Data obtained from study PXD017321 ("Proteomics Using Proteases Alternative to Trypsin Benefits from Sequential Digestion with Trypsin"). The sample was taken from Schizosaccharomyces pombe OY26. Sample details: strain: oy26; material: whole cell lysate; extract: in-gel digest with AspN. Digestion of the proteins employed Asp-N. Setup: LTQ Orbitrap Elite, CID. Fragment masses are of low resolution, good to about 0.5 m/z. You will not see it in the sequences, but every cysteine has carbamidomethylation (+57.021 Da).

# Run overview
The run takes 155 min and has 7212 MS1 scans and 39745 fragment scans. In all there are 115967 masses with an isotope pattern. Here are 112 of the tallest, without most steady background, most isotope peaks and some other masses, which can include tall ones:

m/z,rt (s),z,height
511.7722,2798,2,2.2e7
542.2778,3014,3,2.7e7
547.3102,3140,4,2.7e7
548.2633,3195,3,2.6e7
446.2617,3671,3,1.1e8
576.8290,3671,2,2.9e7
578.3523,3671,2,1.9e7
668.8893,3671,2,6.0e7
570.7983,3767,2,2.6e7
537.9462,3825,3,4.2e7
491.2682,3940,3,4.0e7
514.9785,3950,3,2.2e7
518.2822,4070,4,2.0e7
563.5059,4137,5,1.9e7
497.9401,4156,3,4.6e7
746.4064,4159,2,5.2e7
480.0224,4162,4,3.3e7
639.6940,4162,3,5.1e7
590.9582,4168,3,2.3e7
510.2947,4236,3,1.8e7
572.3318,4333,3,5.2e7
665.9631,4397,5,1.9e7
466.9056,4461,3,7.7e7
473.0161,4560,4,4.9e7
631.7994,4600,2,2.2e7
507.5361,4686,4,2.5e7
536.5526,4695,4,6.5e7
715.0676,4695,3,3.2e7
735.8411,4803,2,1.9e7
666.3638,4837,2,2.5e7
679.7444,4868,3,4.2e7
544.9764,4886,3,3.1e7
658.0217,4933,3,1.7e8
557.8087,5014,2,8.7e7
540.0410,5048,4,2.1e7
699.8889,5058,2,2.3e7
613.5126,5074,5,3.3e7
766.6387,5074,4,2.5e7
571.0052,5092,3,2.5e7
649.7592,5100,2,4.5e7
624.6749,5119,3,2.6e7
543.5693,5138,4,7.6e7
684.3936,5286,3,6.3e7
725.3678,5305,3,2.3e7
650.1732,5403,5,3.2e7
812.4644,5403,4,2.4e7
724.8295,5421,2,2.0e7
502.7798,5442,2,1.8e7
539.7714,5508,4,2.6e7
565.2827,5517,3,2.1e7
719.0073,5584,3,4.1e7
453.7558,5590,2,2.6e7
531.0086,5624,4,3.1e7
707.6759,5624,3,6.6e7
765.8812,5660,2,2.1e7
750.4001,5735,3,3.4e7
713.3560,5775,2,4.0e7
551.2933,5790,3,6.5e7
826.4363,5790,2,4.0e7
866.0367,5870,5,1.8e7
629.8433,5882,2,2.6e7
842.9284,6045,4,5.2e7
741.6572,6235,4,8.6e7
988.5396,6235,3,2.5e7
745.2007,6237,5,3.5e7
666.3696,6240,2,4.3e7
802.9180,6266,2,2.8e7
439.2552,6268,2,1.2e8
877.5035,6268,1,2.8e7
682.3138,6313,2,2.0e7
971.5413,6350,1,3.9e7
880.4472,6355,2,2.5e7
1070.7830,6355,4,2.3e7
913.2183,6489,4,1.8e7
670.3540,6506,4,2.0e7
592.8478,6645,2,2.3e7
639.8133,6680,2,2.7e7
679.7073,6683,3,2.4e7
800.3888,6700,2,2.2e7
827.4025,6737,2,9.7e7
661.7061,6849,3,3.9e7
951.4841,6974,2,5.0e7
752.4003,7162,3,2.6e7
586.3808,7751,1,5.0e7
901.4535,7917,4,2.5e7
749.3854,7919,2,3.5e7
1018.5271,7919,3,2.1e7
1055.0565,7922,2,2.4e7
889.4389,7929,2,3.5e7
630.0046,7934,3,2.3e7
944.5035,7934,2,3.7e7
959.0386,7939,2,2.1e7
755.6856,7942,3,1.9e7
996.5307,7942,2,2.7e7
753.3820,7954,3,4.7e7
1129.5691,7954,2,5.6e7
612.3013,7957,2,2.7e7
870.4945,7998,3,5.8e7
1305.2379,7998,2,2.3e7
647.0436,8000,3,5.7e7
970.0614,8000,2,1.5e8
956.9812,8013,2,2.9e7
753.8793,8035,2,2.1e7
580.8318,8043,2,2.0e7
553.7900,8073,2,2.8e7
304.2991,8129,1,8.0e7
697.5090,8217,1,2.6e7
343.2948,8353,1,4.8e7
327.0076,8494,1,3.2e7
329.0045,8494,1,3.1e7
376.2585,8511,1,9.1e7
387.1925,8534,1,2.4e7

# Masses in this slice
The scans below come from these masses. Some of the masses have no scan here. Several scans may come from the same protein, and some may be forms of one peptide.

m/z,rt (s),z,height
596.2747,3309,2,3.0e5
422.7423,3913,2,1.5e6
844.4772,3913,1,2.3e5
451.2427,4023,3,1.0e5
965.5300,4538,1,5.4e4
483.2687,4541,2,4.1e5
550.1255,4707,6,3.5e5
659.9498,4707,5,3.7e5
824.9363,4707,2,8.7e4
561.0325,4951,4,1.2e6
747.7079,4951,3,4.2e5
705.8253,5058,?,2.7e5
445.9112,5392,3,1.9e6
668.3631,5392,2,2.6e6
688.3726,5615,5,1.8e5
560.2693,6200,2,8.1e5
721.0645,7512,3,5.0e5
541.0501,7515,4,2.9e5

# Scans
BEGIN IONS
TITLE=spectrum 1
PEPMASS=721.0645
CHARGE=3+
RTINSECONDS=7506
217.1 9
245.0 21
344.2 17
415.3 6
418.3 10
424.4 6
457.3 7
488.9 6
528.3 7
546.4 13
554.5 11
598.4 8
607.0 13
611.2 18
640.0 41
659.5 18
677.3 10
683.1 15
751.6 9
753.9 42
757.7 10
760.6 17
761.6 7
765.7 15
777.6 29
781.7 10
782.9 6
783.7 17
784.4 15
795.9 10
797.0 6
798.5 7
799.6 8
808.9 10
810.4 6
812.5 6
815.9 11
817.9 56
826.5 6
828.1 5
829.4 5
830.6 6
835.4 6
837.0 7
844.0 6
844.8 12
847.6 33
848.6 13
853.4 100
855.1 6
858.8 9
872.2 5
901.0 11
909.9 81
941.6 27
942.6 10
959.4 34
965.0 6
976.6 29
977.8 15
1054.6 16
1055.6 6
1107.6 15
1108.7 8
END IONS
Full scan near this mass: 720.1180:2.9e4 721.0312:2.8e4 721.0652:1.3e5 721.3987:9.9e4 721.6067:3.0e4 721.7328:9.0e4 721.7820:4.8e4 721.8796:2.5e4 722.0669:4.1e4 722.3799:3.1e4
Peak labels:
  245.0 b2
  344.2 b3
  418.3 y4
  424.4 y8^2+
  457.3 b4
  488.9 y9^2+
  528.3 b5
  546.4 y5
  554.5 y10^2+
  607.0 y17^3+
  611.2 y11^2+
  640.0 y18^3+
  659.5 y6
  683.1 y19^3+
  753.9 y14^2+
  760.6 y7
  761.6 y7 13C
  798.5 a8
  799.6 b15-18^2+
  817.9 y15^2+
  826.5 b8
  830.6 y8-17
  847.6 y8
  848.6 y8 13C
  853.4 y16^2+
  909.9 y17^2+
  941.6 b9
  942.6 b9 13C
  959.4 y18^2+
  976.6 y9
  977.8 y9 13C
  1054.6 b10
  1055.6 b10 13C
  1107.6 y10
  1108.7 y10 13C
Matches:
1. DEVIAKGLDIMESTLKALSK | very strong
Protein: Probable acetylornithine aminotransferase, mitochondrial (arg1, O74548)

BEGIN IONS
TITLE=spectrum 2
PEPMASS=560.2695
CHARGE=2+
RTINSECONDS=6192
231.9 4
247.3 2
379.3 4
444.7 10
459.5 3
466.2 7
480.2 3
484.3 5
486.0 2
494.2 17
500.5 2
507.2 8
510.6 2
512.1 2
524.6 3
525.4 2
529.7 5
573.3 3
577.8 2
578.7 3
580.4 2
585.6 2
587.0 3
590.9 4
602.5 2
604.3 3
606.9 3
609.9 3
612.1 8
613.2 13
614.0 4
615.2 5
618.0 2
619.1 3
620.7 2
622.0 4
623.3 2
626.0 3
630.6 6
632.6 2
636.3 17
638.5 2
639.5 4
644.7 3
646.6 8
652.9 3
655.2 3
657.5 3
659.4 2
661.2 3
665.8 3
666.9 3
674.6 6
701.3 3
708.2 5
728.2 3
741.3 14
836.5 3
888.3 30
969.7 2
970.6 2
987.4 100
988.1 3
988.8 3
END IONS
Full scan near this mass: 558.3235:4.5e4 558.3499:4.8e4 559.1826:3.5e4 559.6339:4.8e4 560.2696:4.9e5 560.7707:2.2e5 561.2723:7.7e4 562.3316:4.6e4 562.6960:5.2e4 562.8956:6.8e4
Peak labels:
  379.3 y3
  466.2 b5-18
  484.3 b5
  507.2 y4
  613.2 b6
  614.0 b6 13C
  636.3 y5
  741.3 b7
  836.5 y7
  888.3 b8
  987.4 b9
Matches:
1. DPASIEQFVN | very strong
Protein: Probable acetylornithine aminotransferase, mitochondrial (arg1, O74548)

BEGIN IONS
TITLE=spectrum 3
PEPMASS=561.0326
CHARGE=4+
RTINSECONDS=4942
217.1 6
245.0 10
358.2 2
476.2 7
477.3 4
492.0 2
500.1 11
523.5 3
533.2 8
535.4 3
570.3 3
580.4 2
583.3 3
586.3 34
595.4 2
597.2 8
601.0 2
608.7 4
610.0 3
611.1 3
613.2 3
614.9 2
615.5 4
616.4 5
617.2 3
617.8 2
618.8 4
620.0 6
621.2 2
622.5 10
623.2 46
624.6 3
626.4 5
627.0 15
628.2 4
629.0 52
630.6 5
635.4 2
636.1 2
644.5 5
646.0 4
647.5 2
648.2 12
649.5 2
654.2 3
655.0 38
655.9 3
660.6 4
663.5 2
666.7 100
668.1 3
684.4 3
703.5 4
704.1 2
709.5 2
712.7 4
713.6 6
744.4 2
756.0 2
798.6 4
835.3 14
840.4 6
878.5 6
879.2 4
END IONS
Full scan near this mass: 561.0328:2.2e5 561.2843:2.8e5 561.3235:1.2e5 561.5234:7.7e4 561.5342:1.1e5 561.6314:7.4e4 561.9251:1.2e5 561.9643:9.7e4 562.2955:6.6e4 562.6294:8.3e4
Peak labels:
  217.1 a2
  245.0 b2
  358.2 b3
  583.3 y5
  586.3 y16^3+
  629.0 y17^3+
  666.7 y18^3+
  840.4 y7
Matches:
1. DEIQCGLGRSGDLWAHSIVK | very strong
Protein: Probable acetylornithine aminotransferase, mitochondrial (arg1, O74548)

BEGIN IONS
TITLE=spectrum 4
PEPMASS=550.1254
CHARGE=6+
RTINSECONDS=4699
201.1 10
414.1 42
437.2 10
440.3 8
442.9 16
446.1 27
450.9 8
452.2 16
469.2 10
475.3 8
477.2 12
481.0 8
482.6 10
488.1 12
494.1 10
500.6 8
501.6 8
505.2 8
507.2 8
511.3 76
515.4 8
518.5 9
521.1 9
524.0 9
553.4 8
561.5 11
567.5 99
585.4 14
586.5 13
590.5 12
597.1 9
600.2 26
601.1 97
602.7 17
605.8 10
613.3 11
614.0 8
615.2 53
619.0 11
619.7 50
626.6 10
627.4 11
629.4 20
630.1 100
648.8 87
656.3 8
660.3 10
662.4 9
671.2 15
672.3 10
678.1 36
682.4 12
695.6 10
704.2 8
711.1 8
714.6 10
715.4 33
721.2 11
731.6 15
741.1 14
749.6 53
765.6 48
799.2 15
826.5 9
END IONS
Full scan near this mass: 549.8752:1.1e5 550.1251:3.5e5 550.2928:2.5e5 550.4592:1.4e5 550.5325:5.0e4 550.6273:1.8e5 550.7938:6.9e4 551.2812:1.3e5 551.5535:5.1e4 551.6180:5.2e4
Peak labels:
  553.4 b9^2+
  567.5 y17^3+
  600.2 y6
  615.2 y12^2+
  619.7 y19^3+
  749.6 b13^2+
  765.6 y15^2+
  826.5 y8
Matches:
1. DKEGRKYIDFTSGVAVTSLGHAHPEVARLAA | very strong
Protein: Probable acetylornithine aminotransferase, mitochondrial (arg1, O74548)

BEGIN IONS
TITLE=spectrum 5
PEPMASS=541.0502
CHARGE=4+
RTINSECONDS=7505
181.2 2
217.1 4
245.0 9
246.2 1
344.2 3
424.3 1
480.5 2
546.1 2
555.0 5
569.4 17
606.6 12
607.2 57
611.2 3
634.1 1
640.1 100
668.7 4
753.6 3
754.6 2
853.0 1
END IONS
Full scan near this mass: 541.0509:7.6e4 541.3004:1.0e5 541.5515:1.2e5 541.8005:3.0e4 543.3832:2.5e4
The same neutral mass as scan 1, at another charge and at about the same time. Shared peaks include that scan's b2, b3, y11^2+, y14^2+, y17^3+ and y18^3+.
Peak labels:
  245.0 b2
  344.2 b3
  569.4 y16^3+
  606.6 y17^3+
  611.2 y11^2+
  640.1 y18^3+
  668.7 y12^2+
  753.6 y14^2+
Matches:
1. DEVIAKGLDIMESTLKALSK | strong
Protein: Probable acetylornithine aminotransferase, mitochondrial (arg1, O74548)

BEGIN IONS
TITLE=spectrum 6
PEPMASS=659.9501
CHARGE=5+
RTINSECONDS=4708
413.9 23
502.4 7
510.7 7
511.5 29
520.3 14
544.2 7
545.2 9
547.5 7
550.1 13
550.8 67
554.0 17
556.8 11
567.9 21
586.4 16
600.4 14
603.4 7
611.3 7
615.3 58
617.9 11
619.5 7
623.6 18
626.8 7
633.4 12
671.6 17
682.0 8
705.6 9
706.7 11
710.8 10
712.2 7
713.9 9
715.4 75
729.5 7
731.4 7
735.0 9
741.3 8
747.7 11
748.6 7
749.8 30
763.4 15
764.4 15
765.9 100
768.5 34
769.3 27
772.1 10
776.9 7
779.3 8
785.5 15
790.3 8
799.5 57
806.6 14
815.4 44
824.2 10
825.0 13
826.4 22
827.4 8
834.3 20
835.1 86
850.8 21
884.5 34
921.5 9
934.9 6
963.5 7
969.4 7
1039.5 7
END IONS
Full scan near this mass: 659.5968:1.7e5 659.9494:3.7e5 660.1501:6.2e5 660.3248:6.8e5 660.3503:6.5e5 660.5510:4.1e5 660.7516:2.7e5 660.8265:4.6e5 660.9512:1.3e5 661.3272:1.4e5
The same neutral mass as scan 4, in a different charge state and at about the same time. The peaks in common include scan 4's y6, y8 and y15^2+.
Peak labels:
  413.9 y8^2+
  556.8 b15^3+
  586.4 b5 or y11^2+
  600.4 y6
  623.6 b17^3+
  671.6 y13^2+
  729.5 y7
  765.9 y15^2+
  815.4 y16^2+
  826.4 y8
  827.4 y8 13C
  963.5 y9
Matches:
1. DKEGRKYIDFTSGVAVTSLGHAHPEVARLAA | very strong
Protein: Probable acetylornithine aminotransferase, mitochondrial (arg1, O74548)

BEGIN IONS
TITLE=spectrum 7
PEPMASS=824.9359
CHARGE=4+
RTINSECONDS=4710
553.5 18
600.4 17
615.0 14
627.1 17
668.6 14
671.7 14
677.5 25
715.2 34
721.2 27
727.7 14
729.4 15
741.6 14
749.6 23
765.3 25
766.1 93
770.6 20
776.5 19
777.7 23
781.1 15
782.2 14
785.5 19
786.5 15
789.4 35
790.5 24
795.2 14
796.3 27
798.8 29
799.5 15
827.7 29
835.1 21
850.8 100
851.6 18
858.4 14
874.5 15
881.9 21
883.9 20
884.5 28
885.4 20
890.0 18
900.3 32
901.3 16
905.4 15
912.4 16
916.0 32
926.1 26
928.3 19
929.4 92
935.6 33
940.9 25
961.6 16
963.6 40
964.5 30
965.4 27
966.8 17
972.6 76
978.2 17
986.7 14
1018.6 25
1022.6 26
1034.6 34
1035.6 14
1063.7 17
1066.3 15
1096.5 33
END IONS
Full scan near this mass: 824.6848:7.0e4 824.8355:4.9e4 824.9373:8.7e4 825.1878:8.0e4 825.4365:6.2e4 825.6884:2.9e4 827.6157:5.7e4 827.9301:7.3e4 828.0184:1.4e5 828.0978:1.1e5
Peak labels:
  553.5 b9^2+
  600.4 y6
  677.5 b11^2+
  715.2 y14^2+
  729.4 y7
  850.8 y17^2+
  883.9 b16^2+
  900.3 y18^2+
  963.6 y9
  964.5 y9 13C
  978.2 b18^2+
  1022.6 y21^2+
  1034.6 y10 or b19^2+
  1096.5 y22^2+
Matches:
1. DKEGRKYIDFTSGVAVTSLGHAHPEVARLAA with an M+1 precursor | very strong
Protein: Probable acetylornithine aminotransferase, mitochondrial (arg1, O74548)

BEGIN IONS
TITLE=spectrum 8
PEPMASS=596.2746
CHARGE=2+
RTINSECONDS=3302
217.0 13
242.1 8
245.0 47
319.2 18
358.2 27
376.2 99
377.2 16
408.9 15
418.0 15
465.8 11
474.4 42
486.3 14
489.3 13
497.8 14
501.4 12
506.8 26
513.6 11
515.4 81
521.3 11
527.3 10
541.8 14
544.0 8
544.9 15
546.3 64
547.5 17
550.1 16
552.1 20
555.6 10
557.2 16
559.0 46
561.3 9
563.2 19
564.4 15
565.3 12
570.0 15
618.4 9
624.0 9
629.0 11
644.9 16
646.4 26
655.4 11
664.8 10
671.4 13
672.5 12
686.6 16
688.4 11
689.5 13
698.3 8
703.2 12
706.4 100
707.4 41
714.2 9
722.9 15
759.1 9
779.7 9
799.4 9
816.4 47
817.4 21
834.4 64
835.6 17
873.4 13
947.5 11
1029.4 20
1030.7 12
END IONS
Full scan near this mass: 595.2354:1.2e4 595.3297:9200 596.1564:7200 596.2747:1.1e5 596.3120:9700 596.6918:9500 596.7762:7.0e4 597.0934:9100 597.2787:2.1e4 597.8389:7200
Peak labels:
  217.0 a2
  245.0 b2
  319.2 y3
  358.2 b3
  376.2 y4
  377.2 y4 13C
  418.0 y8^2+
  474.4 y9^2+
  486.3 b4
  489.3 y5
  515.4 b9^2+
  546.3 y6
  547.5 y6 13C
  559.0 b10^2+
  646.4 b5
  706.4 y7
  707.4 y7 13C
  799.4 b7-17
  816.4 b7
  834.4 y8
  835.6 y8 13C
  873.4 b8
  947.5 y9
  1029.4 b9
Matches:
1. DEIQCGLGRSG | very strong
Protein: Probable acetylornithine aminotransferase, mitochondrial (arg1, O74548)

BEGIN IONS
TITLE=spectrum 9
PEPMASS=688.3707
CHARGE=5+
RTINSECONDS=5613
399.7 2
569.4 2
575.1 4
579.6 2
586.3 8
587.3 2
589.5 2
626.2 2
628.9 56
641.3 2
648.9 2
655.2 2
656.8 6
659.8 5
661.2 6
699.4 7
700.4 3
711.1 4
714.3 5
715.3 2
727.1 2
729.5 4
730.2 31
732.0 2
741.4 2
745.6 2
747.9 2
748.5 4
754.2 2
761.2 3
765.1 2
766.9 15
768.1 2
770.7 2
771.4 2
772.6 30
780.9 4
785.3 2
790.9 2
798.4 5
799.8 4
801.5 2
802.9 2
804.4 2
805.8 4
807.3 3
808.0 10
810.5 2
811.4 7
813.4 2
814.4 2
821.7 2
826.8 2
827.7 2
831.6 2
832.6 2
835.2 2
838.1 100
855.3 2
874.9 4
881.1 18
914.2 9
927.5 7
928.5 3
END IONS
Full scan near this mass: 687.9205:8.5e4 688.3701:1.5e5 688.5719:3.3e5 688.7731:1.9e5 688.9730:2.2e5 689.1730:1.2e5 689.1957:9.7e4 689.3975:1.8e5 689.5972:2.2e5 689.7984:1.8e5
Peak labels:
  586.3 b6
  587.3 b6 13C
  699.4 b7
  730.2 y20^3+
  772.6 y21^3+
  798.4 b8
  838.1 y23^3+
  881.1 y24^3+
  914.2 y25^3+
Matches:
1. DKTAAVIVEPVQGEGGICPAKPEFLIALRKAC | strong
Protein: Probable acetylornithine aminotransferase, mitochondrial (arg1, O74548)

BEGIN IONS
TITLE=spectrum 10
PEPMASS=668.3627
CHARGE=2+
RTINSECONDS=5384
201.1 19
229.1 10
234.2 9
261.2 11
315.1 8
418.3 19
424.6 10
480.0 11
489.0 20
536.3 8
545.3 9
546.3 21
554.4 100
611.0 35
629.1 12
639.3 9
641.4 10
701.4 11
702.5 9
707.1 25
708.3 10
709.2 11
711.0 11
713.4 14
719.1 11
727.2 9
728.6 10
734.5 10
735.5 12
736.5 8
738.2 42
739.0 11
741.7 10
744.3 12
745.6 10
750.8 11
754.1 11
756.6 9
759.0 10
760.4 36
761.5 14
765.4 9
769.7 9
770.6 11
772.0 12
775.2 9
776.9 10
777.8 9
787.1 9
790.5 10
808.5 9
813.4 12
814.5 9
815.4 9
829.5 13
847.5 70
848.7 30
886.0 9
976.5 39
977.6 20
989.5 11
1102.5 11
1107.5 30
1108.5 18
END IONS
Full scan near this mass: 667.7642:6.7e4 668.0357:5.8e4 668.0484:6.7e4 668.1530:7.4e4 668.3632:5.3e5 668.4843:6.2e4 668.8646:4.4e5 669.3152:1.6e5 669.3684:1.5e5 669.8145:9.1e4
Relative to scan 1, this peptide measures about 825.46 Da lighter. The peaks in common include that scan's y4, y5, y7, y8, y9, y10, y10^2+ and y11^2+. Moved by the same mass: that scan's b10 to 229.1 (b2 here).
Peak labels:
  201.1 a2
  229.1 b2
  418.3 y4
  489.0 b4 or y9^2+
  546.3 y5
  554.4 y10^2+
  611.0 y11^2+
  760.4 y7
  761.5 y7 13C
  829.5 y8-18
  847.5 y8
  976.5 y9
  977.6 y9 13C
  989.5 b9
  1102.5 b10
  1107.5 y10
  1108.5 y10 13C
Matches:
1. DIMESTLKALSK | very strong
Protein: Probable acetylornithine aminotransferase, mitochondrial (arg1, O74548)

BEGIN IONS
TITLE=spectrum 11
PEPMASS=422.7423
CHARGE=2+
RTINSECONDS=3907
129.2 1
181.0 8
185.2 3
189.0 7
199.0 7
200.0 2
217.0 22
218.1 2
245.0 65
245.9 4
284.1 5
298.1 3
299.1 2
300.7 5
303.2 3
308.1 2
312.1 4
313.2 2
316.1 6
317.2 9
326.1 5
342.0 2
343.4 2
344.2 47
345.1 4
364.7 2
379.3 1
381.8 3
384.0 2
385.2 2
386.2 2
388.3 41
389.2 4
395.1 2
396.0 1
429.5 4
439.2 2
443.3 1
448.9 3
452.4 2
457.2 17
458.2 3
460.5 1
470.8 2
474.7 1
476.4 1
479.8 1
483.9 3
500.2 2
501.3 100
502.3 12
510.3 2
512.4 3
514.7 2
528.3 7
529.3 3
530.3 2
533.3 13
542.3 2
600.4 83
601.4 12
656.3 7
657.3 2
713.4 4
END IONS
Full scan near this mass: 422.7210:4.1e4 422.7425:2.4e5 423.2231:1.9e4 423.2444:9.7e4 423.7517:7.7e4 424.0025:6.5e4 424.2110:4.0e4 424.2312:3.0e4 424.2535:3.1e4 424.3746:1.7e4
Relative to scan 1, this peptide measures about 1316.70 Da lighter. The peaks in common include that scan's b2, b3, b4 and b5. Shifted by that mass, divided by the ion's charge: scan 1's y18^2+ to 300.7 (y6^2+ here).
Peak labels:
  189.0 y2
  217.0 a2
  245.0 b2
  300.7 y6^2+
  316.1 a3
  317.2 y3
  326.1 b3-18
  344.2 b3
  388.3 y4
  389.2 y4 13C
  439.2 b4-18
  457.2 b4
  458.2 b4 13C
  500.2 a5
  501.3 y5
  502.3 y5 13C
  528.3 b5
  529.3 b5 13C
  600.4 y6
  601.4 y6 13C
  656.3 b6
  657.3 b6 13C
  713.4 b7
Matches:
1. DEVIAKGL | very strong
Protein: Probable acetylornithine aminotransferase, mitochondrial (arg1, O74548)

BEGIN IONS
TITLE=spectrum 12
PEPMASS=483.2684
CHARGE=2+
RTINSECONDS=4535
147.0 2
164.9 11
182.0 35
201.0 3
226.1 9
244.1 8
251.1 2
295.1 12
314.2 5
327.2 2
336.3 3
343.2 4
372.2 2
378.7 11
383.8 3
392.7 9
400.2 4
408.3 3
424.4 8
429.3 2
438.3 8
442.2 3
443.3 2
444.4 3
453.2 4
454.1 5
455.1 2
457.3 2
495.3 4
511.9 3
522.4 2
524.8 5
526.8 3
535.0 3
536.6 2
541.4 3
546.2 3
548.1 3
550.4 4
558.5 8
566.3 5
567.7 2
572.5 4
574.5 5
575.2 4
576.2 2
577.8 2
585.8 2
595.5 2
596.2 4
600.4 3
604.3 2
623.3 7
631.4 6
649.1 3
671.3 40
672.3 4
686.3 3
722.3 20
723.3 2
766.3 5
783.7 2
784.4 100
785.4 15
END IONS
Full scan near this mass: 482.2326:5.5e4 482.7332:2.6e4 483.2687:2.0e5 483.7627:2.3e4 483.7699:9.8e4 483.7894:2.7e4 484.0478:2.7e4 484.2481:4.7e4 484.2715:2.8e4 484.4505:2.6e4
Peak labels:
  182.0 y1
  226.1 b2-18
  244.1 b2
  295.1 y2
  343.2 b3
  372.2 a4
  392.7 b8^2+
  400.2 b4
  408.3 y3
  453.2 b5-18
  454.1 b5-17
  566.3 y5
  623.3 y6
  671.3 b7
  672.3 b7 13C
  722.3 y7
  723.3 y7 13C
  766.3 b8-18
  784.4 b8
  785.4 b8 13C
Matches:
1. DKVGASLIY | very strong
Protein: Probable acetylornithine aminotransferase, mitochondrial (arg1, O74548)

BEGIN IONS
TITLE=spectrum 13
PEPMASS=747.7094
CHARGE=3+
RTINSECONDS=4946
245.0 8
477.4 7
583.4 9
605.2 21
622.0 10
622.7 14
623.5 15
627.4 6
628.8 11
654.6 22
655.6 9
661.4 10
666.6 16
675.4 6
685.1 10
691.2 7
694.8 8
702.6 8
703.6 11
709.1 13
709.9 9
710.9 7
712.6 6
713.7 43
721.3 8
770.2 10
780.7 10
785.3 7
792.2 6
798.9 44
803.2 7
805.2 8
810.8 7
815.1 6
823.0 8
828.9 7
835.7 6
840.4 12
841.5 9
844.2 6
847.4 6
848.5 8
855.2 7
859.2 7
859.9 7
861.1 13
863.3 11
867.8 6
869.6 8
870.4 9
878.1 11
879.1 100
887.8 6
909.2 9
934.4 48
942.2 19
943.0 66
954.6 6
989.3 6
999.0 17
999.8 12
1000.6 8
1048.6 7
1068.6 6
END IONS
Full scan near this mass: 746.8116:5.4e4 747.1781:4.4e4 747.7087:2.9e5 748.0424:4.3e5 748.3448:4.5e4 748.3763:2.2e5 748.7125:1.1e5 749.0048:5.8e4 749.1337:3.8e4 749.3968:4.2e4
Peak labels:
  477.4 y8^2+
  583.4 y5
  654.6 y6
  655.6 y6 13C
  685.1 y12^2+
  703.6 b6 or y19-18^3+
  713.7 y13^2+
  770.2 y14^2+
  798.9 y15^2+
  840.4 y7
  942.2 b17^2+
  943.0 y17^2+
Matches:
1. DEIQCGLGRSGDLWAHSIVK | very strong
Protein: Probable acetylornithine aminotransferase, mitochondrial (arg1, O74548)

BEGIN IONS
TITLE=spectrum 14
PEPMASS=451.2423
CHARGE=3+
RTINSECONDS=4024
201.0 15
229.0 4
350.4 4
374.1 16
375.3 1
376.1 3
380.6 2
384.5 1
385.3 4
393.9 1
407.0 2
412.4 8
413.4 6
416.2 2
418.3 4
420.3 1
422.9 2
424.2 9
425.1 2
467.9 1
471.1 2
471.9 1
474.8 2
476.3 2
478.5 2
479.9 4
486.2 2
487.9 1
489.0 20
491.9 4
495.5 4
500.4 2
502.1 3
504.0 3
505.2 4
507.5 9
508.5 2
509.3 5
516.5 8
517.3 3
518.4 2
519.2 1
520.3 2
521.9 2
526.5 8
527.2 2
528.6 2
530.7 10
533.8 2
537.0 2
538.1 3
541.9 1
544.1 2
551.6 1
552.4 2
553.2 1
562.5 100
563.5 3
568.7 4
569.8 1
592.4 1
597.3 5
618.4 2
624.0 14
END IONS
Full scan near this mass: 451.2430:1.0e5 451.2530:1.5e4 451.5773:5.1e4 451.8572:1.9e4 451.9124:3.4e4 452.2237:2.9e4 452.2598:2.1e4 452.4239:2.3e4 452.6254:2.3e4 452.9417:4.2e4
Relative to scan 10, this peptide measures about 15.99 Da heavier. Shared peaks include scan 10's b2 and y4. Shifted by that mass, divided by the ion's charge: that scan's y10^2+ to 562.5.
Peak labels:
  201.0 a2
  229.0 b2
  376.1 b3
  418.3 y4
  424.2 y8^2+
  489.0 y9^2+
  505.2 b4
  562.5 y10^2+
Matches:
1. DIM(+15.99)ESTLKALSK | very strong
Protein: Probable acetylornithine aminotransferase, mitochondrial (arg1, O74548)

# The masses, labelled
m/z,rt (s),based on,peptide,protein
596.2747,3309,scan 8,DEIQCGLGRSG,arg1
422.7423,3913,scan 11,DEVIAKGL,arg1
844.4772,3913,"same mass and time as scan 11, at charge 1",DEVIAKGL,arg1
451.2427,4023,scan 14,DIM(+15.99)ESTLKALSK,arg1
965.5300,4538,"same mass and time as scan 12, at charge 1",DKVGASLIY,arg1
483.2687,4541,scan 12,DKVGASLIY,arg1
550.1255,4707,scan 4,DKEGRKYIDFTSGVAVTSLGHAHPEVARLAA,arg1
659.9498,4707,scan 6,DKEGRKYIDFTSGVAVTSLGHAHPEVARLAA,arg1
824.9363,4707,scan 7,DKEGRKYIDFTSGVAVTSLGHAHPEVARLAA with an M+1 precursor,arg1
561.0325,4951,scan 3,DEIQCGLGRSGDLWAHSIVK,arg1
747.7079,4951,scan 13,DEIQCGLGRSGDLWAHSIVK,arg1
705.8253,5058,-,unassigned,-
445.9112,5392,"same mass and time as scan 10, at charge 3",DIMESTLKALSK,arg1
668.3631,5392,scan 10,DIMESTLKALSK,arg1
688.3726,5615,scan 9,DKTAAVIVEPVQGEGGICPAKPEFLIALRKAC,arg1
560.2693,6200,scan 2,DPASIEQFVN,arg1
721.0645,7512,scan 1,DEVIAKGLDIMESTLKALSK,arg1
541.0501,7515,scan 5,DEVIAKGLDIMESTLKALSK,arg1

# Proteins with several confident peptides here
- Scans 1, 2, 3, 4, 5, 6, 7, 8, 9, 10, 11, 12, 13 and 14: 9 peptides of Probable acetylornithine aminotransferase, mitochondrial (arg1, O74548). These scans cover residues 68-98, 212-282 and 422-441 of its 441 residues.